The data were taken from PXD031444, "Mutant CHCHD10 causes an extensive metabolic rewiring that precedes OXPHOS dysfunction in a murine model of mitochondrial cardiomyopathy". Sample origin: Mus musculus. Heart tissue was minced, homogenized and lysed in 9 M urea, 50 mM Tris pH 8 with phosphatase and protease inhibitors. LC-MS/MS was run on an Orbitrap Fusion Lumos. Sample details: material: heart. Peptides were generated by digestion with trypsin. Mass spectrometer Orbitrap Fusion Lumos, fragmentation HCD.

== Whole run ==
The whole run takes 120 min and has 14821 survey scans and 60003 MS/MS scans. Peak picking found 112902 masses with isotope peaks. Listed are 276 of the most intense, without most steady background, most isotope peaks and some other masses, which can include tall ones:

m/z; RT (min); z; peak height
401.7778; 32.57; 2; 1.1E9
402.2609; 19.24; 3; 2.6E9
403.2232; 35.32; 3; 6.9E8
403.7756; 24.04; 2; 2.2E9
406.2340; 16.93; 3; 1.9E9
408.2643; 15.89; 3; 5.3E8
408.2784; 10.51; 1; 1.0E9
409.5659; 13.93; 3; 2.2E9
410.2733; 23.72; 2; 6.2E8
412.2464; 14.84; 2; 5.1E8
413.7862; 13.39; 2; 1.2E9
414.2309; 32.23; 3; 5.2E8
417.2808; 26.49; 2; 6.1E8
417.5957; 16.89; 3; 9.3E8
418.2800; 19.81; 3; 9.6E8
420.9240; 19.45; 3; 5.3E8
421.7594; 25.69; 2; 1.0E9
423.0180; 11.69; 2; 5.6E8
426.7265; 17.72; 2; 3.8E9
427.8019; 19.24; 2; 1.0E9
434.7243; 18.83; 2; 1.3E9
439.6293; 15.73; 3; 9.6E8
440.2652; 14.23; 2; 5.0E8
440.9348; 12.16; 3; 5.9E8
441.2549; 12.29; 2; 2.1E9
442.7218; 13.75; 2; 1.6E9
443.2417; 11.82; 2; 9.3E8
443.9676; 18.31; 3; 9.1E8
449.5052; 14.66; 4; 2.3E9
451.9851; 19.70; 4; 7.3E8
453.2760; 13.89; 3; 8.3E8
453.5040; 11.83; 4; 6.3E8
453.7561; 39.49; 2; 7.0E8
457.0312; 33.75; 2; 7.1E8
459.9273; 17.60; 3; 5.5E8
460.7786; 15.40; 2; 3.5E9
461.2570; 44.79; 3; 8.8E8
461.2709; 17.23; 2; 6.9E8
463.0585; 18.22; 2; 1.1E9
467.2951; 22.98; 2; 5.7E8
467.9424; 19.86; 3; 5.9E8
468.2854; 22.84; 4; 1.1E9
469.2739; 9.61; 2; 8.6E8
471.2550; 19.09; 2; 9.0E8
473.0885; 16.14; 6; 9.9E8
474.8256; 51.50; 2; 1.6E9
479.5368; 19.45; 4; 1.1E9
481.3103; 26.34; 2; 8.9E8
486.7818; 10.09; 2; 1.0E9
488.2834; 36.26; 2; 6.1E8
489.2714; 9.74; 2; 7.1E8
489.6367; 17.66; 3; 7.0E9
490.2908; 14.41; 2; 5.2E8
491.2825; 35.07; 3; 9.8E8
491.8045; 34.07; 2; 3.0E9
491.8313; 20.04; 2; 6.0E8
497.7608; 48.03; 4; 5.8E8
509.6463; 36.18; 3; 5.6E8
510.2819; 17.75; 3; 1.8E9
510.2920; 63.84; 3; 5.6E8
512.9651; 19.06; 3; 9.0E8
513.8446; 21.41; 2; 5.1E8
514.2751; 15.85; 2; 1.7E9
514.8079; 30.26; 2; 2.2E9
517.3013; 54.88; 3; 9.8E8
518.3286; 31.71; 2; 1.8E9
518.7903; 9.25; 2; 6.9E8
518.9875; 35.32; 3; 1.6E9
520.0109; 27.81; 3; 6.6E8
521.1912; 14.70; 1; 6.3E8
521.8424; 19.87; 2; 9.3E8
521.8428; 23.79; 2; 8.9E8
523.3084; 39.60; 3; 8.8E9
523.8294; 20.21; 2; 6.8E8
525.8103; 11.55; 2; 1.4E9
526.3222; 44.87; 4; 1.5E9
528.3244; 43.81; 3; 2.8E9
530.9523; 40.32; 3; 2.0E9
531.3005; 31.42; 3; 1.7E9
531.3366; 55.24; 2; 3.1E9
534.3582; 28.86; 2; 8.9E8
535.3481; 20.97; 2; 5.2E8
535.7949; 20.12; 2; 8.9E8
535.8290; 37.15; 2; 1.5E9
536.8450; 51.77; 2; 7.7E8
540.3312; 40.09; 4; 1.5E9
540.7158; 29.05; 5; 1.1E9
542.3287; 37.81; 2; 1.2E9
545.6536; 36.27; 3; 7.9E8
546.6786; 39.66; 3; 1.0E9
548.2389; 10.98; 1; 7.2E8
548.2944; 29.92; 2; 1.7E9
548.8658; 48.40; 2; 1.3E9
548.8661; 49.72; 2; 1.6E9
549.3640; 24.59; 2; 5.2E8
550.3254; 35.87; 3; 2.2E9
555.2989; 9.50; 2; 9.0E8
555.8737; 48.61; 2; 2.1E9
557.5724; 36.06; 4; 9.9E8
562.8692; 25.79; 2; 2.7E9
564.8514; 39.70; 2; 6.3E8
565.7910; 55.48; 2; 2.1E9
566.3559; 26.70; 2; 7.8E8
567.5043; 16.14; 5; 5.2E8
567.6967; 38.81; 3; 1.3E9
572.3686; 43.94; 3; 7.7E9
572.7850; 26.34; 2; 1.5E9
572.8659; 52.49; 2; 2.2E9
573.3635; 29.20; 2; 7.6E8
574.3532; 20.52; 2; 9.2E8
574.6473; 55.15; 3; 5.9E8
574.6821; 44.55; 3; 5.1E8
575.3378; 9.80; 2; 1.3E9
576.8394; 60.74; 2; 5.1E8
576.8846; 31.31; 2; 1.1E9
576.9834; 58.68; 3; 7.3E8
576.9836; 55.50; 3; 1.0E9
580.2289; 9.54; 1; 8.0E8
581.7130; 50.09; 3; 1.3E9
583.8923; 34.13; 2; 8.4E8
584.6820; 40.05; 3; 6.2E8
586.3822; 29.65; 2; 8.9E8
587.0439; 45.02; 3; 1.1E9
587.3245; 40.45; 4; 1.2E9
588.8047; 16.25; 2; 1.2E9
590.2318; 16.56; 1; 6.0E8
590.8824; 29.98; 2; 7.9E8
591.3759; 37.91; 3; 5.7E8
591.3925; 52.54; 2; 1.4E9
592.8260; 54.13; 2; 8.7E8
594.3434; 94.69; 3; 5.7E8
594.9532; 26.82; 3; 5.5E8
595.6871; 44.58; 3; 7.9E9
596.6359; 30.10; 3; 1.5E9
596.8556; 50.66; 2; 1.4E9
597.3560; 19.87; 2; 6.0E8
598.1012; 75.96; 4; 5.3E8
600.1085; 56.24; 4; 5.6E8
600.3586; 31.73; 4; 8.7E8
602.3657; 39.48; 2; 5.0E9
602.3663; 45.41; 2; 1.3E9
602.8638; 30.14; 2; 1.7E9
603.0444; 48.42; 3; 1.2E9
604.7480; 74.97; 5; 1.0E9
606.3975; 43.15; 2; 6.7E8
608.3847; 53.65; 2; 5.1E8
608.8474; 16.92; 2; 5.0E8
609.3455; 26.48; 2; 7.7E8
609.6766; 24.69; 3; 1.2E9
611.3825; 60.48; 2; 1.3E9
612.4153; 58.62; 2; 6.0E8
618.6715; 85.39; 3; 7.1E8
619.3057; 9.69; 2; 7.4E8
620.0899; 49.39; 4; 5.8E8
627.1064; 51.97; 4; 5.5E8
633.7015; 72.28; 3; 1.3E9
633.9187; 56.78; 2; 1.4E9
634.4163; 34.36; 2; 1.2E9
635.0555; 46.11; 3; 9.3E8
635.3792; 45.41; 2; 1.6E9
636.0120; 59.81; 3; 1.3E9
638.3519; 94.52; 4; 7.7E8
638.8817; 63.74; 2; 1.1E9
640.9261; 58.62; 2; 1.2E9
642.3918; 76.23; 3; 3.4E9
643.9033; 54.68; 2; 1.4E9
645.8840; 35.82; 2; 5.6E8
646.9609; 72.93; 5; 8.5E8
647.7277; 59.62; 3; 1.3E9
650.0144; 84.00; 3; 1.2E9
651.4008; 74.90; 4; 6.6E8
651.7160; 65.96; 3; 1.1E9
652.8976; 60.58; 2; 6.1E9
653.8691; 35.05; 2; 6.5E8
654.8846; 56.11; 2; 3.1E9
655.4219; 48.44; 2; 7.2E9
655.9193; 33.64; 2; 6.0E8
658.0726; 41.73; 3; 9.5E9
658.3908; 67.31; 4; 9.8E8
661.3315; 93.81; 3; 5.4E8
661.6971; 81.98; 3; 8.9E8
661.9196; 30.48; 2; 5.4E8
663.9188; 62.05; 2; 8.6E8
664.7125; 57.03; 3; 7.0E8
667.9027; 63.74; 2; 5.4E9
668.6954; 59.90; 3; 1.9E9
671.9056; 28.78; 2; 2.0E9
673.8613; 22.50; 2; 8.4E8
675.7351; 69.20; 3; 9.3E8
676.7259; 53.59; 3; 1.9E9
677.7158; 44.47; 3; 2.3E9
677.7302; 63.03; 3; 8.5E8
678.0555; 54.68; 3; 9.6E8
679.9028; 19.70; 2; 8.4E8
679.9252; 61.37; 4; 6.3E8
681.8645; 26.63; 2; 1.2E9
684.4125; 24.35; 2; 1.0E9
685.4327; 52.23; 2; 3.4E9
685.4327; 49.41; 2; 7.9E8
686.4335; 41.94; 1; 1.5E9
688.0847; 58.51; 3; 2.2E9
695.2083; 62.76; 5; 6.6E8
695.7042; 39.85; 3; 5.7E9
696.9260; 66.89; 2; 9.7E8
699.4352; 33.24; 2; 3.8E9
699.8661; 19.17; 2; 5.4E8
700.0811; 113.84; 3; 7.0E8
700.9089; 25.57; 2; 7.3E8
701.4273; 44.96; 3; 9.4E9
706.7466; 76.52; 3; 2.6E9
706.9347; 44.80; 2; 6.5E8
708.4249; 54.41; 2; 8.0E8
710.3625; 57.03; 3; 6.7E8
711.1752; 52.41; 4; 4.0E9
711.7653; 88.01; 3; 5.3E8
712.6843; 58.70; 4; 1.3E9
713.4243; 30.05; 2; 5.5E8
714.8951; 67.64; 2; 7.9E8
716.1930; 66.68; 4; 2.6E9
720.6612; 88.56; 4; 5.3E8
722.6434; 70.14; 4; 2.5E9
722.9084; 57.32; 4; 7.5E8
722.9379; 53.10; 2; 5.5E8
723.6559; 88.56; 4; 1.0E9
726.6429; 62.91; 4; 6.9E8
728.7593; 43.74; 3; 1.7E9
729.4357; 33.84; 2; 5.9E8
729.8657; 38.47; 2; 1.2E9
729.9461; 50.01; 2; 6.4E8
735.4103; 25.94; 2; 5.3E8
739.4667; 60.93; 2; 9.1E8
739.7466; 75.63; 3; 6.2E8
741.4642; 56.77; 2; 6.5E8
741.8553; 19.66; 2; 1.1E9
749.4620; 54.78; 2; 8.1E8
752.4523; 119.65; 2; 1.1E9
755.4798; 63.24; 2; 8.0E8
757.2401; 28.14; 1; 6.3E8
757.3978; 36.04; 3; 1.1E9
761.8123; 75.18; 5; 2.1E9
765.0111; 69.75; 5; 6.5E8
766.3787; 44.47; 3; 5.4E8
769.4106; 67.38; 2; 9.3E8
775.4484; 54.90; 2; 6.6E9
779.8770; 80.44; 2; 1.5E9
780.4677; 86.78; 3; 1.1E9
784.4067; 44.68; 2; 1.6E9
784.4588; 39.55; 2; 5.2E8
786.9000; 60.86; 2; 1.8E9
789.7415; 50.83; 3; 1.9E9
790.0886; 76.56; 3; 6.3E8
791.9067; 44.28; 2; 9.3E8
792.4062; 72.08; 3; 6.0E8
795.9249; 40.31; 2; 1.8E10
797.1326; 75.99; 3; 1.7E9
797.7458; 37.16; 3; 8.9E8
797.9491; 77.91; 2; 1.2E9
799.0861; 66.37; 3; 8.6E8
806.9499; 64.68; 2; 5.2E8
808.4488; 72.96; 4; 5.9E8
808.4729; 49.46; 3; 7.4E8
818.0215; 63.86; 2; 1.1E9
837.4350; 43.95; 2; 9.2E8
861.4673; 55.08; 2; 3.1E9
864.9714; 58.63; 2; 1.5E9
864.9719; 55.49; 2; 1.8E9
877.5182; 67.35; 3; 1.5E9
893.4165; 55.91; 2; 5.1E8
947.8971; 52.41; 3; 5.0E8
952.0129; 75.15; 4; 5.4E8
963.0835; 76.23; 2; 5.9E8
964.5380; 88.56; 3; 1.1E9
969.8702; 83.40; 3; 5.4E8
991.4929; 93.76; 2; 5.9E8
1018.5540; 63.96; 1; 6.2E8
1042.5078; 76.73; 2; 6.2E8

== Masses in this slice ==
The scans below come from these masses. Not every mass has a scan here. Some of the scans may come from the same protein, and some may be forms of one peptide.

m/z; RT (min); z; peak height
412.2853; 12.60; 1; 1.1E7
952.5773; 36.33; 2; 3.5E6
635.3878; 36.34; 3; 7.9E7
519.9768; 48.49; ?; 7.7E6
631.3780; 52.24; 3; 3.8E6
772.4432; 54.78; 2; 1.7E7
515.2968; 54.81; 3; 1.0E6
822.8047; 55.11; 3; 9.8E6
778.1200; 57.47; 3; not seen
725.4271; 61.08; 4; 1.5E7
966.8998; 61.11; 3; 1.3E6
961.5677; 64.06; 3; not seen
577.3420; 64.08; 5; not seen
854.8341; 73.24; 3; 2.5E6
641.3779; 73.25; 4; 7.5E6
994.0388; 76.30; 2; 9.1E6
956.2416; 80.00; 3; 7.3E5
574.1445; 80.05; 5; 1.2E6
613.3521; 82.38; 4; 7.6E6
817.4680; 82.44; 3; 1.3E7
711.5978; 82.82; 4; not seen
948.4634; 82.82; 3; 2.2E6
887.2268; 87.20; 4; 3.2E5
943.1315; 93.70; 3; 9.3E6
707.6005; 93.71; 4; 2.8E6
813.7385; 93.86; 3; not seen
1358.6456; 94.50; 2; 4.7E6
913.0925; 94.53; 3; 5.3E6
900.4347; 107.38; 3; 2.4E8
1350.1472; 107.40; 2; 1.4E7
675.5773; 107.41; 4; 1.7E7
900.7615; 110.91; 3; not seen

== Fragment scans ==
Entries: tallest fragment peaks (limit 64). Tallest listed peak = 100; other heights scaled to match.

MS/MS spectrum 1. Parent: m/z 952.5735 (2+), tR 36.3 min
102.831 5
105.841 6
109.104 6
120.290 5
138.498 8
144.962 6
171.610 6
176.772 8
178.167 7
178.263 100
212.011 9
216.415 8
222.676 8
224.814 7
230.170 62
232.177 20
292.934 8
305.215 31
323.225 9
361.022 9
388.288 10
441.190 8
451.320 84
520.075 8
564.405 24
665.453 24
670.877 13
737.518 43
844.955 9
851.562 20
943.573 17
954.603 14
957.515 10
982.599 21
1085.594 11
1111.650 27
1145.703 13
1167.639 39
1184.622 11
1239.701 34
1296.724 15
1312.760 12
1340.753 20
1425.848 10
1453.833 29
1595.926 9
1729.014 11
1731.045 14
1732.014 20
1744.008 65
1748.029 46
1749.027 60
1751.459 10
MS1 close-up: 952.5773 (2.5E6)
Assigned peaks:
451.320: y1
564.405: y2
665.453: y3
1167.639: y7
737.518: b1
851.562: b2
982.599: b3
1111.650: b4
1239.701: b5
1340.753: b6
670.877: b6^2
1453.833: b7
954.603: a3
1312.760: a6
1425.848: a7
943.573: prec-18^2
305.215: cleaved tag
Assignment: [TMTpro]-K[TMTpro]NMEQTIK[TMTpro], probability 0.90
Protein: Myosin-6 (Myh6, Q02566) (or a close relative)

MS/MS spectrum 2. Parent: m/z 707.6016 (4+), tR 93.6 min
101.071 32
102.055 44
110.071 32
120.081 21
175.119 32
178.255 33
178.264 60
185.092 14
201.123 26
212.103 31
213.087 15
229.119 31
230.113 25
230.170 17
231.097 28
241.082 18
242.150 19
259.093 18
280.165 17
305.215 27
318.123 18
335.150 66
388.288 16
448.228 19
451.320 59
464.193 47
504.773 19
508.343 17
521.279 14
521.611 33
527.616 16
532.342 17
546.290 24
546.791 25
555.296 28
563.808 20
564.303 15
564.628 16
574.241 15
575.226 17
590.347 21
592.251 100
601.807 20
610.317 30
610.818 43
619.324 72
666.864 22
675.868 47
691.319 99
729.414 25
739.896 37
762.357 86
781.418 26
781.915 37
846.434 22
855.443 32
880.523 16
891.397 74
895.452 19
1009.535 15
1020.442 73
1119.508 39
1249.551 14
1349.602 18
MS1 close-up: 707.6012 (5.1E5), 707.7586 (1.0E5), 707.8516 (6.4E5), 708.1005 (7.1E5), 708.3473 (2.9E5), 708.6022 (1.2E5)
Assigned peaks:
175.119: y1
335.150: y2
464.193: y3
592.251: y4
691.319: y5
762.357: y6
891.397: y7
1020.442: y8
1119.508: y9
1349.602: y11
895.452: b5
448.228: b5^2
504.773: b6^2
555.296: b7^2
619.324: b8^2
675.868: b9^2
739.896: b10^2
318.123: y2-17
574.241: y4-18
575.226: y4-17
546.290: b7-18^2
610.317: b8-18^2
610.818: b8-17^2
666.864: b9-18^2
781.418: b11-18^2
846.434: b12-17^2
201.123: internal-DL-28
212.103: internal-TQ-18
213.087: internal-TE-18
229.119: internal-DL
230.113: internal-TQ
231.097: internal-TE
241.082: internal-EE-18
242.150: internal-QL
259.093: internal-EE
101.071: immonium Q
102.055: immonium E
305.215: cleaved tag
546.791: b7-18^2+i
781.915: b11-18^2+i
Assignment: [TMTpro]-KMESDLTQLQTEVEEAVQEC[Carbamidomethyl]R, probability 0.95
Protein: Myosin-6 (Myh6, Q02566)

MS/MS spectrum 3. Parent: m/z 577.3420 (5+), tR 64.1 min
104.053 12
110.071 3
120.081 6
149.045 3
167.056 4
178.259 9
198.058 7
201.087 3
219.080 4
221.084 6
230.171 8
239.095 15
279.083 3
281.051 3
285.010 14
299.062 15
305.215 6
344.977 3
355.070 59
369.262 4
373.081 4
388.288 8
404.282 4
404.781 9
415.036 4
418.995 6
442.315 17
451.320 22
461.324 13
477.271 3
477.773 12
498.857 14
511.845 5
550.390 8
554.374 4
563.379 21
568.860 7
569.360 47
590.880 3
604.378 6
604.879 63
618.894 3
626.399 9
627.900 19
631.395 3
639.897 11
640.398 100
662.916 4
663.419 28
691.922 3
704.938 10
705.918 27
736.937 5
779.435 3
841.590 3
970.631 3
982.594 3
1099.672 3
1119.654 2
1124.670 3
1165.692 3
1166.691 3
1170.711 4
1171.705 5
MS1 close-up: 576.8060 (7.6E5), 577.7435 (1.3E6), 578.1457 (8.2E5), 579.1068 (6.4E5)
Assigned peaks:
451.320: y1
442.315: y2^2
498.857: y3^2
563.379: y4^2
627.900: y5^2
663.419: y6^2
736.937: y7^2
369.262: b1^2
404.781: b2^2
461.324: b3^2
511.845: b4^2
569.360: b5^2
604.879: b6^2
640.398: b7^2
705.918: b8^2
779.435: b9^2
554.374: y4-18^2
618.894: y5-18^2
704.938: y7-64^2
631.395: b7-18^2
201.087: internal-AE
219.080: internal-M[Oxidation]A
279.083: internal-MM[Oxidation]
104.053: immonium M
305.215: cleaved tag
Assignment: [TMTpro]-K[TMTpro]AITDAAMM[Oxidation]AEELK[TMTpro]K[TMTpro], probability 0.98
Protein: Myosin-6 (Myh6, Q02566) (or a close relative)

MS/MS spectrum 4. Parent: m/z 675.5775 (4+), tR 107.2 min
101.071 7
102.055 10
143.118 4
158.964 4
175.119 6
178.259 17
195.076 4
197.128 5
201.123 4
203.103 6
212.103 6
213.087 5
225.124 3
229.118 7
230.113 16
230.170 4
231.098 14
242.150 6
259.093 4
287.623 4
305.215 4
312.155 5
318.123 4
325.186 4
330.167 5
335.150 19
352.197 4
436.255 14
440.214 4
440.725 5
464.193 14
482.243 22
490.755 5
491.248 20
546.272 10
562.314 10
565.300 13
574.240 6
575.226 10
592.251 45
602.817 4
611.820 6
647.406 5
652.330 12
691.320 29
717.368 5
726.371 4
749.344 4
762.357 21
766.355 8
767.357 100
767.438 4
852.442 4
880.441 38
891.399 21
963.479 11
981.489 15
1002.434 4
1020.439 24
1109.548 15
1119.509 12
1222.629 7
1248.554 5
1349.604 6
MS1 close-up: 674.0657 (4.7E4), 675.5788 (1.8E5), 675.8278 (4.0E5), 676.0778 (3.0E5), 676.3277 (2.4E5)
Compared with scan 2, the neutral mass is about 128.10 Da lighter. Shared peaks include that scan's y3, y4, y5, y6, y7, y8, y9 and y11. Shifted by that mass: scan 2's b5 to 767.357 (b4 here).
Assigned peaks:
175.119: y1
335.150: y2
464.193: y3
592.251: y4
691.320: y5
762.357: y6
891.399: y7
1020.439: y8
1119.509: y9
1248.554: y10
1349.604: y11
436.255: b1
565.300: b2
652.330: b3
767.357: b4
880.441: b5
981.489: b6
1109.548: b7
1222.629: b8
318.123: y2-17
574.240: y4-18
575.226: y4-17
287.623: y4-18^2
1002.434: y8-18
749.344: b4-18
963.479: b6-18
852.442: a5
201.123: internal-DL-28
203.103: internal-TE-28
212.103: internal-TQ-18
213.087: internal-TE-18
229.118: internal-DL
230.113: internal-TQ
231.098: internal-TE
242.150: internal-QL
259.093: internal-EE
312.155: internal-DLT-18
330.167: internal-DLT
101.071: immonium Q
102.055: immonium E
305.215: cleaved tag
Assignment: [TMTpro]-MESDLTQLQTEVEEAVQEC[Carbamidomethyl]R, probability 0.99
Protein: Myosin-6 (Myh6, Q02566)

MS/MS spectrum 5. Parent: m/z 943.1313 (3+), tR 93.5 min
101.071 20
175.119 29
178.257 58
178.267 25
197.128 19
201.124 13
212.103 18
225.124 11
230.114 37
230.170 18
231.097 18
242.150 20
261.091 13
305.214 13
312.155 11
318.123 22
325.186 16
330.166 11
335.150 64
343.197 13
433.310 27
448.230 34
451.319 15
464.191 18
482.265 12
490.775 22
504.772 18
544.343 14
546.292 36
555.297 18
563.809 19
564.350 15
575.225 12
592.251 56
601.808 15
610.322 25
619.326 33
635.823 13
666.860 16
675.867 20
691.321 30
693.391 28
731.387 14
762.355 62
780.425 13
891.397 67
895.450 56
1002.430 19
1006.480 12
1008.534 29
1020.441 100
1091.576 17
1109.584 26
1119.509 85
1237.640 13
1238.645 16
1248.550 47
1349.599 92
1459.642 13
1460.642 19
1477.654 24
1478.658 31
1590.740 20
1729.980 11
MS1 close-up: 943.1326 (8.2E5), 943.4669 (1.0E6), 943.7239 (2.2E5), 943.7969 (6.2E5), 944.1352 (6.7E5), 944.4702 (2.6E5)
Same neutral mass as scan 2, at another charge and at about the same time. A modification may sit on another residue here, which would move the fragments between the two sites. Recurring here: scan 2's y3, y4, y5, y6, y7, y8, y9 and y11.
Assigned peaks:
175.119: y1
335.150: y2
464.191: y3
592.251: y4
691.321: y5
762.355: y6
891.397: y7
1020.441: y8
1119.509: y9
1248.550: y10
1349.599: y11
1477.654: y12
1590.740: y13
564.350: b2
693.391: b3
780.425: b4
895.450: b5
448.230: b5^2
1008.534: b6
504.772: b6^2
1109.584: b7
555.297: b7^2
1237.640: b8
619.326: b8^2
675.867: b9^2
318.123: y2-17
575.225: y4-17
1002.430: y8-18
1459.642: y12-18
1460.642: y12-17
1091.576: b7-18
546.292: b7-18^2
610.322: b8-18^2
666.860: b9-18^2
731.387: b10-17^2
212.103: internal-TQ-18
230.114: internal-TQ
231.097: internal-TE
242.150: internal-QL
261.091: internal-ME
312.155: internal-DLT-18
325.186: internal-LTQ-18
330.166: internal-DLT
343.197: internal-LTQ
101.071: immonium Q
305.214: cleaved tag
1238.645: b8+i
1478.658: y12+i
Assignment: K[TMTpro]MESDLTQLQTEVEEAVQEC[Carbamidomethyl]R, probability 0.98
Protein: Myosin-6 (Myh6, Q02566)

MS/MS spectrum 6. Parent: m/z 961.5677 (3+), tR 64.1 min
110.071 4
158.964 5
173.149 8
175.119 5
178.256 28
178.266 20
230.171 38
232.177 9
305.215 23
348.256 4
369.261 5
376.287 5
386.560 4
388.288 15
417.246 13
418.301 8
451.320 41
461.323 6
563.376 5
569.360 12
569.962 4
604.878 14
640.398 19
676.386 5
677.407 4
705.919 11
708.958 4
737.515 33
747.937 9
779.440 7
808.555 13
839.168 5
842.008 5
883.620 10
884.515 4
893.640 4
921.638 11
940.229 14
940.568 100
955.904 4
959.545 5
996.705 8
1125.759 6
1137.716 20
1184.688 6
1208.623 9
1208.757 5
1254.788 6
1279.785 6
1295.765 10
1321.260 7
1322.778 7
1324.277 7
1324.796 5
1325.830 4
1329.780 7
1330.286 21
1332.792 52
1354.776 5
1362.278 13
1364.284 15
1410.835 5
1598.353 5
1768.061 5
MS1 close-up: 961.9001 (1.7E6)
Same neutral mass as scan 3, at another charge and at about the same time. Shared peaks include that scan's b3^2, b5^2, b6^2, b7^2, b8^2, b9^2, y1 and y4^2.
Assigned peaks:
451.320: y1
883.620: y2
996.705: y3
1125.759: y4
563.376: y4^2
1254.788: y5
1325.830: y6
737.515: b1
369.261: b1^2
808.555: b2
921.638: b3
461.323: b3^2
1137.716: b5
569.360: b5^2
1208.757: b6
604.878: b6^2
1279.785: b7
640.398: b7^2
1410.835: b8
705.919: b8^2
779.440: b9^2
893.640: a3
940.229: prec-64^3
305.215: cleaved tag
Assignment: [TMTpro]-K[TMTpro]AITDAAMM[Oxidation]AEELK[TMTpro]K[TMTpro], probability 0.98
Protein: Myosin-6 (Myh6, Q02566) (or a close relative)

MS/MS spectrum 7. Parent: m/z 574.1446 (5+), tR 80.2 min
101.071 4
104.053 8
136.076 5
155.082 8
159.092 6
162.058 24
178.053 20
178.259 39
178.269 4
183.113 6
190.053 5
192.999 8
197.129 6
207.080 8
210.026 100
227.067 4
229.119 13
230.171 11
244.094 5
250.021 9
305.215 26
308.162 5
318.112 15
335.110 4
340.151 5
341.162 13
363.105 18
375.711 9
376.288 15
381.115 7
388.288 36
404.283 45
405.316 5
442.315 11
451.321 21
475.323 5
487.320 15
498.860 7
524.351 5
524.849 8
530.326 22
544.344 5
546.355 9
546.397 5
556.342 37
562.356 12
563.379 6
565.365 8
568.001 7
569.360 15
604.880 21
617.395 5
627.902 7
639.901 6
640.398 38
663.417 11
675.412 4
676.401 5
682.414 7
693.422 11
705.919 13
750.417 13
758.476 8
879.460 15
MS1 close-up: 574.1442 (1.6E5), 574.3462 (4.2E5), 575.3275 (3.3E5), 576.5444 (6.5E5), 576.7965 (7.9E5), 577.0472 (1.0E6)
Against scan 3, the neutral mass is about 15.99 Da lighter. Shared peaks include that scan's b7^2, b8^2, y1, y2^2, y3^2, y4^2, y5^2 and y6^2.
Assigned peaks:
451.321: y1
442.315: y2^2
498.860: y3^2
563.379: y4^2
627.902: y5^2
663.417: y6^2
569.360: b5^2
604.880: b6^2
640.398: b7^2
705.919: b8^2
104.053: immonium M
305.215: cleaved tag
Assignment: [TMTpro]-K[TMTpro]AITDAAMMAEELK[TMTpro]K[TMTpro], probability 0.99
Protein: Myosin-6 (Myh6, Q02566) (or a close relative)

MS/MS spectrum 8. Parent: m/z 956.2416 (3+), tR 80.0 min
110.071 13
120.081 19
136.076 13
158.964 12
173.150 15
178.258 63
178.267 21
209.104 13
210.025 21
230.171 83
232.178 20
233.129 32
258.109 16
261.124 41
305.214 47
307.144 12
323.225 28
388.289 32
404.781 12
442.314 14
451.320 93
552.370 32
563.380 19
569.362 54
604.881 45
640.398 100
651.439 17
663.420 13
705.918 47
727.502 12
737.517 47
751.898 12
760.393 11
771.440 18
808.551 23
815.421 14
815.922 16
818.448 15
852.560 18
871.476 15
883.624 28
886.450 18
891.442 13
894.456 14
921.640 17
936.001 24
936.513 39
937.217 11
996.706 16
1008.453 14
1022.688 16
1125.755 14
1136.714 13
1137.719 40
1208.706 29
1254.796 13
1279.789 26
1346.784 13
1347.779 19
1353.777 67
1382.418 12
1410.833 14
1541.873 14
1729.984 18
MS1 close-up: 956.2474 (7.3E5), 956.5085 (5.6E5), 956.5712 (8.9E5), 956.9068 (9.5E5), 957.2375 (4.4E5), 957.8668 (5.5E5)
The same neutral mass as scan 7, in a different charge state and at about the same time. Recurring here: that scan's b5^2, b6^2, b7^2, b8^2, y1, y2^2, y4^2 and y6^2.
Assigned peaks:
451.320: y1
883.624: y2
442.314: y2^2
996.706: y3
1125.755: y4
563.380: y4^2
1254.796: y5
663.420: y6^2
1729.984: y10
737.517: b1
808.551: b2
404.781: b2^2
921.640: b3
1022.688: b4
1137.719: b5
569.362: b5^2
604.881: b6^2
1279.789: b7
640.398: b7^2
1410.833: b8
705.918: b8^2
1541.873: b9
771.440: b9^2
871.476: b11^2
936.001: b12^2
1208.706: b14^2
258.109: internal-DAA
305.214: cleaved tag
Assignment: [TMTpro]-K[TMTpro]AITDAAMMAEELK[TMTpro]K[TMTpro], probability 0.90
Protein: Myosin-6 (Myh6, Q02566) (or a close relative)

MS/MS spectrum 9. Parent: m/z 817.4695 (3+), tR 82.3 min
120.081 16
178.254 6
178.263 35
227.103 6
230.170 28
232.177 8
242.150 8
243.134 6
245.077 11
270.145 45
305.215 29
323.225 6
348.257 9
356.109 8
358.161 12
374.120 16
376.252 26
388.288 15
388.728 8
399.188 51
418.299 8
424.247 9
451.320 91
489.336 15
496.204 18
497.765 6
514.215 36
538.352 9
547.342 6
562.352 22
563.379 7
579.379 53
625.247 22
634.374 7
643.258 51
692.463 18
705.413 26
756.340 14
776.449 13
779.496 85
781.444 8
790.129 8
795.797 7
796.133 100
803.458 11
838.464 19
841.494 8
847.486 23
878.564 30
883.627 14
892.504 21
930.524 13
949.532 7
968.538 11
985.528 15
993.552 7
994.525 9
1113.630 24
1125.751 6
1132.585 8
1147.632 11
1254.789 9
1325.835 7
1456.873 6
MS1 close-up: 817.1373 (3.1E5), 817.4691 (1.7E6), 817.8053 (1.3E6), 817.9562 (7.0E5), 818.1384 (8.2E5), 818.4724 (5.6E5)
Relative to scan 6, this peptide measures about 432.29 Da lighter. Shared peaks include scan 6's y1, y2, y4, y4^2, y5 and y6. Moved by the same mass: scan 6's b2 to 376.252 (b1 here), b3 to 489.336 (b2 here), b5 to 705.413 (b4 here), b6 to 776.449 (b5 here), b7 to 847.486 (b6 here).
Assigned peaks:
451.320: y1
883.627: y2
1125.751: y4
563.379: y4^2
1254.789: y5
1325.835: y6
1456.873: y7
376.252: b1
489.336: b2
705.413: b4
776.449: b5
847.486: b6
994.525: b7
930.524: b7-64
348.257: a1
796.133: prec-64^3
305.215: cleaved tag
Assignment: [TMTpro]-AITDAAM[Oxidation]MAEELK[TMTpro]K[TMTpro], probability 0.99
Protein: Myosin-6 (Myh6, Q02566) (or a close relative)
Further peaks fit a co-eluting peptide: [TMTpro]-LTDFGFC[Carbamidomethyl]AQITPEQSK[TMTpro], charge 3, m/z 817.43; its peaks: y2 538.352, b3 634.374, b4 781.444, b5 838.464, y5 892.504, b6 985.528, y6 993.552

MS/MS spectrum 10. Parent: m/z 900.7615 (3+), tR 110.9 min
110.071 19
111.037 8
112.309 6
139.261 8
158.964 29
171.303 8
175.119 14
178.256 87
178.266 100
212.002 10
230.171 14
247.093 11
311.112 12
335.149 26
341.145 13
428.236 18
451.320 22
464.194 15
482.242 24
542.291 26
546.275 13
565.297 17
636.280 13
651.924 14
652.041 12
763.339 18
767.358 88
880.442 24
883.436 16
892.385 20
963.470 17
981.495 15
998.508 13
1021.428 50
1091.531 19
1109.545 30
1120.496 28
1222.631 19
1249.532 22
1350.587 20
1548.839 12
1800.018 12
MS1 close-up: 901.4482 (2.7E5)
Compared with scan 4, this peptide measures about 0.98 Da heavier. Recurring here: scan 4's b4, b5, b6, b7, b8, y1, y2 and y3. Shifted by that mass: that scan's y6 to 763.339, y7 to 892.385, y8 to 1021.428, y9 to 1120.496, y10 to 1249.532.
Assigned peaks:
175.119: y1
335.149: y2
464.194: y3
763.339: y6
892.385: y7
1021.428: y8
1120.496: y9
1249.532: y10
1350.587: y11
565.297: b2
767.358: b4
880.442: b5
981.495: b6
1109.545: b7
1222.631: b8
963.470: b6-18
1091.531: b7-18
Assignment: [TMTpro]-MESDLTQLQTEVEEAVQ[Deamidated]EC[Carbamidomethyl]R, probability 0.95
Protein: Myosin-6 (Myh6, Q02566)

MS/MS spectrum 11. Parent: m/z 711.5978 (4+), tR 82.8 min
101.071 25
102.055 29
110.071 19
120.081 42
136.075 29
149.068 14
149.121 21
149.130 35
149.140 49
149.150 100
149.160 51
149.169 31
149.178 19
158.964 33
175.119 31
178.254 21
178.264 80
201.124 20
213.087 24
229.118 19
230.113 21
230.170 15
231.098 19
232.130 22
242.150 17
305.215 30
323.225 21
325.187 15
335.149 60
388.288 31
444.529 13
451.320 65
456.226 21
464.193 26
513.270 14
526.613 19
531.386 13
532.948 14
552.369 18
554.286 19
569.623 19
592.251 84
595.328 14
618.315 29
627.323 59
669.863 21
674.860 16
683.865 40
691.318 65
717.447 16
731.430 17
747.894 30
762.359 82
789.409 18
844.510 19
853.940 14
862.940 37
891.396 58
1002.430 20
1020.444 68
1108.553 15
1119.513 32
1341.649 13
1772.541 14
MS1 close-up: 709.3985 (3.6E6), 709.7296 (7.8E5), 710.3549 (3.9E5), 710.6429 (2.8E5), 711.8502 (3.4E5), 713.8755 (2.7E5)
Relative to scan 2, the neutral mass is about 15.98 Da heavier. Recurring here: that scan's y2, y3, y4, y5, y6, y7, y8 and y9. Moved by the same mass, divided by the ion's charge: scan 2's b5^2 to 456.226, b8^2 to 627.323, b9^2 to 683.865, b10^2 to 747.894.
Assigned peaks:
175.119: y1
335.149: y2
464.193: y3
592.251: y4
691.318: y5
762.359: y6
891.396: y7
1020.444: y8
1119.513: y9
456.226: b5^2
627.323: b8^2
683.865: b9^2
747.894: b10^2
862.940: b12^2
1002.430: y8-18
1108.553: b7-17
554.286: b7-18^2
618.315: b8-18^2
674.860: b9-18^2
789.409: b11-18^2
853.940: b12-18^2
201.124: internal-DL-28
213.087: internal-TE-18
229.118: internal-DL
230.113: internal-TQ
231.098: internal-TE
242.150: internal-QL
101.071: immonium Q
102.055: immonium E
305.215: cleaved tag
Assignment: [TMTpro]-KM[Oxidation]ESDLTQLQTEVEEAVQEC[Carbamidomethyl]R, probability 0.85 / K[TMTpro]M[Oxidation]ESDLTQLQTEVEEAVQEC[Carbamidomethyl]R, probability 0.15
Protein: Myosin-6 (Myh6, Q02566)

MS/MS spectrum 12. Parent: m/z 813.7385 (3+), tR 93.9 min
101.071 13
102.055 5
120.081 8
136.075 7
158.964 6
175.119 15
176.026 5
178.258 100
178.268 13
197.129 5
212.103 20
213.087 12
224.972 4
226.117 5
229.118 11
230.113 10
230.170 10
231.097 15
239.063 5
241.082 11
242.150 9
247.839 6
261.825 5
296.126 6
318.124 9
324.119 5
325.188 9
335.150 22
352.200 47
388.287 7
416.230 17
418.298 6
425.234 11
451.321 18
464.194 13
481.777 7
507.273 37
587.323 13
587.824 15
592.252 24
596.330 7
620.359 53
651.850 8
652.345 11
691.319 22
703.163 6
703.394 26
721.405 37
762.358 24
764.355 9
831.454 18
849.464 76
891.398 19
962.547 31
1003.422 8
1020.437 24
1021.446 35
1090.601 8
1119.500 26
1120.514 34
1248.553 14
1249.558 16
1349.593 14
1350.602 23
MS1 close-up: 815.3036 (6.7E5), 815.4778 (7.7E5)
Compared with scan 4, this peptide measures about 260.09 Da lighter. Recurring here: scan 4's y4, y5, y6, y7, y8, y9, y10 and y11. Shifted by that mass: scan 4's b4 to 507.273 (b2 here), b5 to 620.359 (b3 here), b6 to 721.405 (b4 here), b7 to 849.464 (b5 here), b8 to 962.547 (b6 here).
Assigned peaks:
175.119: y1
335.150: y2
464.194: y3
592.252: y4
691.319: y5
762.358: y6
891.398: y7
1020.437: y8
1119.500: y9
1248.553: y10
1349.593: y11
507.273: b2
620.359: b3
721.405: b4
849.464: b5
962.547: b6
1090.601: b7
318.124: y2-17
1003.422: y8-17
703.394: b4-18
831.454: b5-18
212.103: internal-TQ-18
213.087: internal-TE-18
229.118: internal-DL
230.113: internal-TQ
231.097: internal-TE
242.150: internal-QL
101.071: immonium Q
102.055: immonium E
1249.558: y10+i
Assignment: [TMTpro]-SDLTQLQTEVEEAVQEC[Carbamidomethyl]R, probability 0.99
Protein: Myosin-6 (Myh6, Q02566)

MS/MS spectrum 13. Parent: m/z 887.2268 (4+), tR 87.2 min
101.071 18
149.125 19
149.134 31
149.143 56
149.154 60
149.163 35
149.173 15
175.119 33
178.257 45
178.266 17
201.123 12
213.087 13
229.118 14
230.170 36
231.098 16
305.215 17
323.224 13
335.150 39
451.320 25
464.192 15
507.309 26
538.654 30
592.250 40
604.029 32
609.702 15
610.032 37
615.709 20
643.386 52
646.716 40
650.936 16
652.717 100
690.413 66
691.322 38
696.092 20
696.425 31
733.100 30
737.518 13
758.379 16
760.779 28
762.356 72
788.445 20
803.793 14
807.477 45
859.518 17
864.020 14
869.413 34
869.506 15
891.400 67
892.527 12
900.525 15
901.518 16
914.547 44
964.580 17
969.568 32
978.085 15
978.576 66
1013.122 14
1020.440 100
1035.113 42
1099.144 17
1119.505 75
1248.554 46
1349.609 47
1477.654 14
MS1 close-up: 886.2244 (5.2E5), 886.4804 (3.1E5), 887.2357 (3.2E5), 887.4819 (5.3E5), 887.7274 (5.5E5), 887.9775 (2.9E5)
Assigned peaks:
175.119: y1
335.150: y2
464.192: y3
592.250: y4
691.322: y5
762.356: y6
891.400: y7
1020.440: y8
1119.505: y9
1248.554: y10
1349.609: y11
1477.654: y12
737.518: b1
650.936: b3^2
807.477: b6^2
538.654: b6^3
864.020: b7^2
914.547: b8^2
610.032: b8^3
978.576: b9^2
652.717: b9^3
1035.113: b10^2
690.413: b10^3
1099.144: b11^2
733.100: b11^3
969.568: b9-18^2
201.123: internal-EV-28
213.087: internal-TE-18
229.118: internal-EV
231.098: internal-TE
101.071: immonium Q
305.215: cleaved tag
Assignment: [TMTpro]-K[TMTpro]K[TMTpro]MESD[Dehydrated]LTQLQTEVEEAVQEC[Carbamidomethyl]R, probability 0.45 / [TMTpro]-K[TMTpro]K[TMTpro]MES[Dehydrated]DLTQLQTEVEEAVQEC[Carbamidomethyl]R, probability 0.20 / [TMTpro]-K[TMTpro]K[TMTpro]ME[Dehydrated]SDLTQLQTEVEEAVQEC[Carbamidomethyl]R, probability 0.20
Protein: Myosin-6 (Myh6, Q02566)

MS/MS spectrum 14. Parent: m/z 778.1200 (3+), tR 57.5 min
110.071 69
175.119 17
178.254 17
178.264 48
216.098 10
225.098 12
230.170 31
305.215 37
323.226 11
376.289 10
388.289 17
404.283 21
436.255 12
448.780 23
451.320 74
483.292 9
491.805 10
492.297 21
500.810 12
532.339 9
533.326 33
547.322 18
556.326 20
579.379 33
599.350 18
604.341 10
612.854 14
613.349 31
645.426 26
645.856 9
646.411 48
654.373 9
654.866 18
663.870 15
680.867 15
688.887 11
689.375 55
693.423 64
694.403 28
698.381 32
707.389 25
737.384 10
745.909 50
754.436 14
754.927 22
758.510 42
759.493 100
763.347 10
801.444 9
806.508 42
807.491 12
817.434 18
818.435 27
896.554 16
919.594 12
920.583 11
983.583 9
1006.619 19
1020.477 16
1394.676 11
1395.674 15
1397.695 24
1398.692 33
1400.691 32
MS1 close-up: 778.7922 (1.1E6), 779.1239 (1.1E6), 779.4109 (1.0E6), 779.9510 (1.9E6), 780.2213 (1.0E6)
Assigned peaks:
451.320: y1
579.379: y2
693.423: y3
806.508: y4
919.594: y5
1006.619: y6
404.283: b1
533.326: b2
646.411: b3
759.493: b4
896.554: b5
448.780: b5^2
983.583: b6
492.297: b6^2
556.326: b7^2
613.349: b8^2
663.870: b9^2
707.389: b10^2
483.292: b6-18^2
547.322: b7-18^2
604.341: b8-18^2
654.866: b9-18^2
698.381: b10-18^2
754.927: b11-18^2
376.289: a1
216.098: internal-SQ
225.098: internal-HS
110.071: immonium H
305.215: cleaved tag
Assignment: [TMTpro]-VQ[Deamidated]LLHSQNTSLINQK[TMTpro], probability 0.98
Protein: Myosin-6 (Myh6, Q02566) (or a close relative)

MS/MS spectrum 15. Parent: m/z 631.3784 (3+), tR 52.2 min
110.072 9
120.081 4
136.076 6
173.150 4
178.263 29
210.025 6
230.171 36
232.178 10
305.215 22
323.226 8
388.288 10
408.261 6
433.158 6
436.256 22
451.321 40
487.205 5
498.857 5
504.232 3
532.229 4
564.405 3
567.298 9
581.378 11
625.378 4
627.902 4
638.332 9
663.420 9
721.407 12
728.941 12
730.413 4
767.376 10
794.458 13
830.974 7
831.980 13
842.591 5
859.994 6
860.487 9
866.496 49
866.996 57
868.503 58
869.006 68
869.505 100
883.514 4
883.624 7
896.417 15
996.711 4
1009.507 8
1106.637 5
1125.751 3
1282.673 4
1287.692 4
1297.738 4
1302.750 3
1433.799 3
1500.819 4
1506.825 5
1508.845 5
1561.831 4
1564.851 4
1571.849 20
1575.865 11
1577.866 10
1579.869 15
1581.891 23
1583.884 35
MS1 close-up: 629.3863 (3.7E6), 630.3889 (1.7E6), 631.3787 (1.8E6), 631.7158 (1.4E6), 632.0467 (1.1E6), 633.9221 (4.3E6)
Compared with scan 7, this peptide measures about 974.57 Da lighter. The peaks in common include that scan's y1, y3^2, y5^2 and y6^2.
Assigned peaks:
451.321: y1
883.624: y2
996.711: y3
498.857: y3^2
1125.751: y4
627.902: y5^2
663.420: y6^2
728.941: y7^2
436.256: b1
567.298: b2
638.332: b3
767.376: b4
896.417: b5
1009.507: b6
721.407: b7^2
408.261: a1
625.378: prec-18^3
305.215: cleaved tag
Assignment: [TMTpro]-MMAEELK[TMTpro]K[TMTpro], probability 0.99
Protein: Myosin-6 (Myh6, Q02566) (or a close relative)

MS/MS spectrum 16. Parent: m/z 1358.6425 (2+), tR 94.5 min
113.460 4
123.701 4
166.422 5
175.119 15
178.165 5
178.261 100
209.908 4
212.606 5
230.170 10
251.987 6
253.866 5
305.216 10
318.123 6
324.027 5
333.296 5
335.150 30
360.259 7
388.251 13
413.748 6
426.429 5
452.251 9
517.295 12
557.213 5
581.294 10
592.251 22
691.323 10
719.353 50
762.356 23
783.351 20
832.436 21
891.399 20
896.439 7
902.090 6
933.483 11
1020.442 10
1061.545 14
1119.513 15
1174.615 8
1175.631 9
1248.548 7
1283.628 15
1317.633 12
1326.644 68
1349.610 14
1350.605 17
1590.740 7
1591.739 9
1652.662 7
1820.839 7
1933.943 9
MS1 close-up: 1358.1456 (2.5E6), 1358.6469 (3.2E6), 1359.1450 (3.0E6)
Assigned peaks:
175.119: y1
335.150: y2
592.251: y4
691.323: y5
762.356: y6
891.399: y7
1020.442: y8
1119.513: y9
1248.548: y10
1349.610: y11
1591.739: y13
1820.839: y15
1933.943: y16
452.251: b1
581.294: b2
783.351: b4
896.439: b5
318.123: y2-17
517.295: b2-64
719.353: b4-64
832.436: b5-64
933.483: b6-64
1061.545: b7-64
1326.644: prec-64^2
305.216: cleaved tag
1350.605: y11+i
Assignment: [TMTpro]-M[Oxidation]ESDLTQLQ[Deamidated]TEVEEAVQEC[Carbamidomethyl]R, probability 0.40 / [TMTpro]-M[Oxidation]ESDLTQ[Deamidated]LQTEVEEAVQEC[Carbamidomethyl]R, probability 0.35 / [TMTpro]-M[Oxidation]ESDLTQLQTEVEEAVQEC[Carbamidomethyl]R picked at isotope +1, probability 0.20
Protein: Myosin-6 (Myh6, Q02566)

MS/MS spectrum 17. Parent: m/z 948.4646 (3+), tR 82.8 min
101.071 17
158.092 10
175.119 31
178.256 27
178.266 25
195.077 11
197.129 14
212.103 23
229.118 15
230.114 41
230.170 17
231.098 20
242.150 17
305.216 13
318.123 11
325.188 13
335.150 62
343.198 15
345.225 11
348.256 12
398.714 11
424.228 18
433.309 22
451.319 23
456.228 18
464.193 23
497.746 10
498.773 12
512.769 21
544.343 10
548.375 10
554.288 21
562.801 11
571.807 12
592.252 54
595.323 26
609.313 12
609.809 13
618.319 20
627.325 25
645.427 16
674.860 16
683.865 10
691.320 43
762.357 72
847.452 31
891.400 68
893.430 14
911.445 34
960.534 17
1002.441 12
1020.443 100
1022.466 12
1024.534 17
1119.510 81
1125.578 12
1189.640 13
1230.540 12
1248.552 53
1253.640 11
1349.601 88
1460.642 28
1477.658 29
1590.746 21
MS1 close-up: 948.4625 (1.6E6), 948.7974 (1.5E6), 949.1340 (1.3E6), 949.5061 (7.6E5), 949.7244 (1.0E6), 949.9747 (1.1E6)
The same neutral mass as scan 11, at another charge and at about the same time. Shared peaks include scan 11's y2, y3, y4, y5, y6, y7, y8 and y9.
Assigned peaks:
175.119: y1
335.150: y2
464.193: y3
592.252: y4
691.320: y5
762.357: y6
891.400: y7
1020.443: y8
1119.510: y9
1248.552: y10
1349.601: y11
1477.658: y12
1590.746: y13
433.309: b1
398.714: b4^2
911.445: b5
456.228: b5^2
1024.534: b6
512.769: b6^2
1125.578: b7
1253.640: b8
627.325: b8^2
683.865: b9^2
158.092: y1-17
318.123: y2-17
1002.441: y8-18
1230.540: y10-18
1460.642: y12-17
847.452: b5-64
893.430: b5-18
960.534: b6-64
554.288: b7-18^2
1189.640: b8-64
618.319: b8-18^2
674.860: b9-18^2
212.103: internal-TQ-18
229.118: internal-DL
230.114: internal-TQ
231.098: internal-TE
242.150: internal-QL
325.188: internal-LTQ-18
343.198: internal-LTQ
101.071: immonium Q
305.216: cleaved tag
Assignment: [TMTpro]-KM[Oxidation]ESDLTQLQTEVEEAVQEC[Carbamidomethyl]R, probability 0.85 / K[TMTpro]M[Oxidation]ESDLTQLQTEVEEAVQEC[Carbamidomethyl]R, probability 0.10
Protein: Myosin-6 (Myh6, Q02566)

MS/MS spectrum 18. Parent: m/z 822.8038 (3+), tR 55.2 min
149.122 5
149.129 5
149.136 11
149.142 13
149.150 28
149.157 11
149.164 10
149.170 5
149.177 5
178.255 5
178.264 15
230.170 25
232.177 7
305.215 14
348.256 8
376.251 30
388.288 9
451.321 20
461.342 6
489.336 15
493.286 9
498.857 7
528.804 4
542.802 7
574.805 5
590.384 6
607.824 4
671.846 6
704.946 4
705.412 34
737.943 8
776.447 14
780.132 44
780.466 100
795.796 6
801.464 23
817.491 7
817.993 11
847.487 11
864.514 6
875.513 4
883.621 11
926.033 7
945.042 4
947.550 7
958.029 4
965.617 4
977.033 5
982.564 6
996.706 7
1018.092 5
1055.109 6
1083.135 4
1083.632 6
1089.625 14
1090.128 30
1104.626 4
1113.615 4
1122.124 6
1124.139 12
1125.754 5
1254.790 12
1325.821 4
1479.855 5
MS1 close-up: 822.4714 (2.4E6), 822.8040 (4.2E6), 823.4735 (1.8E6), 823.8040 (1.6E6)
Against scan 9, this peptide measures about 16.00 Da heavier. Recurring here: scan 9's b4, b5, b6, y1, y2, y4, y5 and y6.
Assigned peaks:
451.321: y1
883.621: y2
996.706: y3
498.857: y3^2
1125.754: y4
1254.790: y5
1325.821: y6
376.251: b1
489.336: b2
590.384: b3
705.412: b4
776.447: b5
847.487: b6
348.256: a1
461.342: a2
801.464: prec-64^3
305.215: cleaved tag
Assignment: [TMTpro]-AITDAAM[Oxidation]M[Oxidation]AEELK[TMTpro]K[TMTpro], probability 0.90
Protein: Myosin-6 (Myh6, Q02566) (or a close relative)

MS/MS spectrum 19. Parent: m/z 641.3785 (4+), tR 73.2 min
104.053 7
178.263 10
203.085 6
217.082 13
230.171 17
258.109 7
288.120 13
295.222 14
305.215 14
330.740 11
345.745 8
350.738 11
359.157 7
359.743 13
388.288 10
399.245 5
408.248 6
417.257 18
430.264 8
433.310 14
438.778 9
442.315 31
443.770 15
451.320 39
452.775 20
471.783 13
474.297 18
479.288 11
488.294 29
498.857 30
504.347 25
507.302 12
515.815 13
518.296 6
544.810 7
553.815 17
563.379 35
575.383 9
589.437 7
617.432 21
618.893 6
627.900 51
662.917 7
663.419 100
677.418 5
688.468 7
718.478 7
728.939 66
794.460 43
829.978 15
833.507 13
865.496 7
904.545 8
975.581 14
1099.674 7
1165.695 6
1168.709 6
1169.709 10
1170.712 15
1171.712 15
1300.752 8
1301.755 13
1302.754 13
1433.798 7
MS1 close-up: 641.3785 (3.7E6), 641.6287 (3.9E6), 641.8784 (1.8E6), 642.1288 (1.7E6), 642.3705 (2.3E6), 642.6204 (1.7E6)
Against scan 7, this peptide measures about 304.20 Da lighter. The peaks in common include scan 7's y1, y2^2, y3^2, y4^2, y5^2 and y6^2. Moved by the same mass, divided by the ion's charge: that scan's b5^2 to 417.257, b6^2 to 452.775, b7^2 to 488.294, b8^2 to 553.815.
Assigned peaks:
451.320: y1
442.315: y2^2
498.857: y3^2
563.379: y4^2
627.900: y5^2
663.419: y6^2
728.939: y7^2
794.460: y8^2
829.978: y9^2
865.496: y10^2
504.347: b2
617.432: b3
718.478: b4
359.743: b4^2
833.507: b5
417.257: b5^2
904.545: b6
452.775: b6^2
975.581: b7
488.294: b7^2
553.815: b8^2
433.310: y1-18
618.893: y5-18^2
350.738: b4-18^2
408.248: b5-18^2
443.770: b6-18^2
479.288: b7-18^2
544.810: b8-18^2
589.437: a3
203.085: internal-AM
217.082: internal-TD
258.109: internal-DAA
288.120: internal-TDA
359.157: internal-TDAA
104.053: immonium M
305.215: cleaved tag
Assignment: K[TMTpro]AITDAAMMAEELK[TMTpro]K[TMTpro], probability 0.99
Protein: Myosin-6 (Myh6, Q02566) (or a close relative)

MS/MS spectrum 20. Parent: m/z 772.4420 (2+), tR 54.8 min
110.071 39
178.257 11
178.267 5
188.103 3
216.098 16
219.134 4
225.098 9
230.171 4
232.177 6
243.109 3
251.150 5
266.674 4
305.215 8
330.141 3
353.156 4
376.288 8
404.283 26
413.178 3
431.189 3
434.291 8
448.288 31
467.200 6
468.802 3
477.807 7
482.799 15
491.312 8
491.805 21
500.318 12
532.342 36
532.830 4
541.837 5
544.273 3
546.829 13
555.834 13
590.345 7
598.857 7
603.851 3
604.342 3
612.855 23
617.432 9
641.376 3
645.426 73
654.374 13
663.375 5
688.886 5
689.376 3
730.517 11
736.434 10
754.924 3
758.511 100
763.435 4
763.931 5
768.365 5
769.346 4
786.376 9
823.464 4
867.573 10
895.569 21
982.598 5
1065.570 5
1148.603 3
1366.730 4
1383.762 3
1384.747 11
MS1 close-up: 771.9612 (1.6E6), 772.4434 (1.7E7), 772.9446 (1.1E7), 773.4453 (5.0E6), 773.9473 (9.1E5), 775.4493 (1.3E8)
Assigned peaks:
219.134: y2
786.376: y7
404.283: b1
532.342: b2
645.426: b3
758.511: b4
895.569: b5
448.288: b5^2
982.598: b6
491.805: b6^2
555.834: b7^2
612.855: b8^2
663.375: b9^2
544.273: y5-18
768.365: y7-18
769.346: y7-17
482.799: b6-18^2
546.829: b7-18^2
603.851: b8-18^2
604.342: b8-17^2
654.374: b9-18^2
376.288: a1
617.432: a3
730.517: a4
867.573: a5
763.435: prec-18^2
763.931: prec-17^2
188.103: internal-SQ-28
216.098: internal-SQ
225.098: internal-HS
243.109: internal-QN
251.150: internal-LH
330.141: internal-SQN
353.156: internal-HSQ
431.189: internal-SQNT
467.200: internal-HSQN
110.071: immonium H
305.215: cleaved tag
Assignment: [TMTpro]-VQLLHSQNTSL, probability 0.99
Protein: Myosin-6 (Myh6, Q02566) (or a close relative)

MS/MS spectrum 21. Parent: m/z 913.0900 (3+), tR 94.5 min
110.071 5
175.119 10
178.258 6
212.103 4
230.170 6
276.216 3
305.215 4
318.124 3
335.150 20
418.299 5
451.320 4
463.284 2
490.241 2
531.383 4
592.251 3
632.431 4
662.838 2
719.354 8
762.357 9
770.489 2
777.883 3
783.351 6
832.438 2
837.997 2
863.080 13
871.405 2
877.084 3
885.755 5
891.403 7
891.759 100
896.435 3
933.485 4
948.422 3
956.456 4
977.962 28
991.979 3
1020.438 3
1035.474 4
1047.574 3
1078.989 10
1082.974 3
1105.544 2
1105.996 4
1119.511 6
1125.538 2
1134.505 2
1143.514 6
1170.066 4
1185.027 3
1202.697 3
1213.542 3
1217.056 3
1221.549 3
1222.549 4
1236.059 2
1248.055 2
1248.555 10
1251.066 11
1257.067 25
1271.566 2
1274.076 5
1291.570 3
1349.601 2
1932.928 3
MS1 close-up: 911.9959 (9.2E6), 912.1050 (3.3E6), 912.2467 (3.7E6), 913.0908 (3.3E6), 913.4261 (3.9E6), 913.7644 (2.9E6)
Assigned peaks: none made
Assignment: none found

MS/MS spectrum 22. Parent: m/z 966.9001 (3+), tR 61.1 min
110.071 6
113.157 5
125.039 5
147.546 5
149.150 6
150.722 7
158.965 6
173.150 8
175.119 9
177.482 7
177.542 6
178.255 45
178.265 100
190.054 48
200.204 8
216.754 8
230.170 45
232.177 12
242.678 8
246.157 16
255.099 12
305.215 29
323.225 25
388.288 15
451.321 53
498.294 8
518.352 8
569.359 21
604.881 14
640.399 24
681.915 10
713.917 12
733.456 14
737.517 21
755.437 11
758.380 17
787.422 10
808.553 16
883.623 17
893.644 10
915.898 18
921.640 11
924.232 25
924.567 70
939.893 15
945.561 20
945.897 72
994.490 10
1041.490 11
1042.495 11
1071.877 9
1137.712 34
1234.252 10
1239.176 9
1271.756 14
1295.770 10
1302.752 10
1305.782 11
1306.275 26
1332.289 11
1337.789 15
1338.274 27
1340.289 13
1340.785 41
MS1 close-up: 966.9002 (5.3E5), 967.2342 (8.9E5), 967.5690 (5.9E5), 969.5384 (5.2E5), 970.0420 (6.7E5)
Compared with scan 6, this peptide measures about 16.00 Da heavier. Recurring here: scan 6's b2, b3, b5, b5^2, b6^2, b7^2, y1 and y2. Moved by the same mass, divided by the ion's charge: that scan's b8^2 to 713.917.
Assigned peaks:
451.321: y1
883.623: y2
737.517: b1
808.553: b2
921.640: b3
1137.712: b5
569.359: b5^2
604.881: b6^2
640.399: b7^2
713.917: b8^2
893.644: a3
945.561: prec-64^3
305.215: cleaved tag
Assignment: [TMTpro]-K[TMTpro]AITDAAM[Oxidation]M[Oxidation]AEELK[TMTpro]K[TMTpro], probability 0.99
Protein: Myosin-6 (Myh6, Q02566) (or a close relative)

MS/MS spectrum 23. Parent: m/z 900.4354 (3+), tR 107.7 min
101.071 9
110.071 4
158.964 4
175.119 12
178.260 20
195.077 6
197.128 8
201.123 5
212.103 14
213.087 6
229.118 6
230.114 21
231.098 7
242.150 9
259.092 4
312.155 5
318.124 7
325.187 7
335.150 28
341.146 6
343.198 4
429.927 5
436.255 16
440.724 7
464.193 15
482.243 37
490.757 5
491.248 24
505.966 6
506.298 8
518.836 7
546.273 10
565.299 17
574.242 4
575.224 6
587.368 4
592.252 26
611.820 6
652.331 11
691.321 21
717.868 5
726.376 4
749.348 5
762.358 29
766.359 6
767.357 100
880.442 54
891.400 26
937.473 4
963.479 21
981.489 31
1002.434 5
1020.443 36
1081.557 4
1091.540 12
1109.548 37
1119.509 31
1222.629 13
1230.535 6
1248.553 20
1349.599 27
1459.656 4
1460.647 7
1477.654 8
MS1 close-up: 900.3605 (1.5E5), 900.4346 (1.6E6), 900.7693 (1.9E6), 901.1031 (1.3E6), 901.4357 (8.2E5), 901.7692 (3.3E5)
Same neutral mass as scan 4, at another charge and at about the same time. Recurring here: scan 4's y4, y5, y6, y7, y8, y9, y10 and y11.
Assigned peaks:
175.119: y1
335.150: y2
464.193: y3
592.252: y4
691.321: y5
762.358: y6
891.400: y7
1020.443: y8
1119.509: y9
1248.553: y10
1349.599: y11
1477.654: y12
436.255: b1
565.299: b2
652.331: b3
767.357: b4
880.442: b5
981.489: b6
1109.548: b7
1222.629: b8
318.124: y2-17
574.242: y4-18
575.224: y4-17
1002.434: y8-18
1230.535: y10-18
1459.656: y12-18
749.348: b4-18
963.479: b6-18
1091.540: b7-18
1081.557: a7
201.123: internal-DL-28
212.103: internal-TQ-18
213.087: internal-TE-18
229.118: internal-DL
230.114: internal-TQ
231.098: internal-TE
242.150: internal-QL
259.092: internal-EE
325.187: internal-LTQ-18
343.198: internal-LTQ
101.071: immonium Q
1460.647: y12-18+i
Assignment: [TMTpro]-MESDLTQLQTEVEEAVQEC[Carbamidomethyl]R, probability 0.99
Protein: Myosin-6 (Myh6, Q02566)

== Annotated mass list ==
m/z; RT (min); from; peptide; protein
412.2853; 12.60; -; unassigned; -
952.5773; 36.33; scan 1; [TMTpro]-K[TMTpro]NMEQTIK[TMTpro]; Myh6 (or a close relative)
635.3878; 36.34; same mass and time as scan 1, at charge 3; [TMTpro]-K[TMTpro]NMEQTIK[TMTpro]; Myh6 (or a close relative)
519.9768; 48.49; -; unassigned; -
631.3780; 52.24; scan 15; [TMTpro]-MMAEELK[TMTpro]K[TMTpro]; Myh6 (or a close relative)
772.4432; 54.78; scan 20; [TMTpro]-VQLLHSQNTSL; Myh6 (or a close relative)
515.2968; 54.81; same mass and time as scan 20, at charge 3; [TMTpro]-VQLLHSQNTSL; Myh6 (or a close relative)
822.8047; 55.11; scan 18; [TMTpro]-AITDAAM[Oxidation]M[Oxidation]AEELK[TMTpro]K[TMTpro]; Myh6 (or a close relative)
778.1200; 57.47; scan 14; [TMTpro]-VQ[Deamidated]LLHSQNTSLINQK[TMTpro]; Myh6 (or a close relative)
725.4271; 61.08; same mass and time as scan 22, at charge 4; [TMTpro]-K[TMTpro]AITDAAM[Oxidation]M[Oxidation]AEELK[TMTpro]K[TMTpro]; Myh6 (or a close relative)
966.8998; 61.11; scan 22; [TMTpro]-K[TMTpro]AITDAAM[Oxidation]M[Oxidation]AEELK[TMTpro]K[TMTpro]; Myh6 (or a close relative)
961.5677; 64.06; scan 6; [TMTpro]-K[TMTpro]AITDAAMM[Oxidation]AEELK[TMTpro]K[TMTpro]; Myh6 (or a close relative)
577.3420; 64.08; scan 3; [TMTpro]-K[TMTpro]AITDAAMM[Oxidation]AEELK[TMTpro]K[TMTpro]; Myh6 (or a close relative)
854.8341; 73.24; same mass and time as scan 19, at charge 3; K[TMTpro]AITDAAMMAEELK[TMTpro]K[TMTpro]; Myh6 (or a close relative)
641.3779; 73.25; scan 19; K[TMTpro]AITDAAMMAEELK[TMTpro]K[TMTpro]; Myh6 (or a close relative)
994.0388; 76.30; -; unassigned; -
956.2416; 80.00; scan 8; [TMTpro]-K[TMTpro]AITDAAMMAEELK[TMTpro]K[TMTpro]; Myh6 (or a close relative)
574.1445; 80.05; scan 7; [TMTpro]-K[TMTpro]AITDAAMMAEELK[TMTpro]K[TMTpro]; Myh6 (or a close relative)
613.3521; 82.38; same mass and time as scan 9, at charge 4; [TMTpro]-AITDAAM[Oxidation]MAEELK[TMTpro]K[TMTpro]; Myh6 (or a close relative)
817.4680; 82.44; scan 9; [TMTpro]-AITDAAM[Oxidation]MAEELK[TMTpro]K[TMTpro]; Myh6 (or a close relative)
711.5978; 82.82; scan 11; [TMTpro]-KM[Oxidation]ESDLTQLQTEVEEAVQEC[Carbamidomethyl]R (site uncertain); Myh6
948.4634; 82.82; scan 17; [TMTpro]-KM[Oxidation]ESDLTQLQTEVEEAVQEC[Carbamidomethyl]R (site uncertain); Myh6
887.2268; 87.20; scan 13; [TMTpro]-K[TMTpro]K[TMTpro]MESD[Dehydrated]LTQLQTEVEEAVQEC[Carbamidomethyl]R (site uncertain); Myh6
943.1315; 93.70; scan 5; K[TMTpro]MESDLTQLQTEVEEAVQEC[Carbamidomethyl]R; Myh6
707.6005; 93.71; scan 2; [TMTpro]-KMESDLTQLQTEVEEAVQEC[Carbamidomethyl]R; Myh6
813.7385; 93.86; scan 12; [TMTpro]-SDLTQLQTEVEEAVQEC[Carbamidomethyl]R; Myh6
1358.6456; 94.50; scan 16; [TMTpro]-M[Oxidation]ESDLTQLQ[Deamidated]TEVEEAVQEC[Carbamidomethyl]R (modification uncertain); Myh6
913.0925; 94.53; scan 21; unassigned; -
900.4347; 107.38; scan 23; [TMTpro]-MESDLTQLQTEVEEAVQEC[Carbamidomethyl]R; Myh6
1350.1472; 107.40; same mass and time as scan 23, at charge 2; [TMTpro]-MESDLTQLQTEVEEAVQEC[Carbamidomethyl]R; Myh6
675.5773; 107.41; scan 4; [TMTpro]-MESDLTQLQTEVEEAVQEC[Carbamidomethyl]R; Myh6
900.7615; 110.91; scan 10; [TMTpro]-MESDLTQLQTEVEEAVQ[Deamidated]EC[Carbamidomethyl]R; Myh6

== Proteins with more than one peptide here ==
- Scans 1, 2, 3, 4, 5, 6, 7, 8, 9, 10, 11, 12, 13, 14, 15, 16, 17, 18, 19, 20, 22 and 23: 10 peptides of Myosin-6 (Myh6, Q02566). These scans cover residues 1715-1751, 1759-1773 and 1786-1793 of its 1938 residues. 6 of the peptides could also come from a close relative.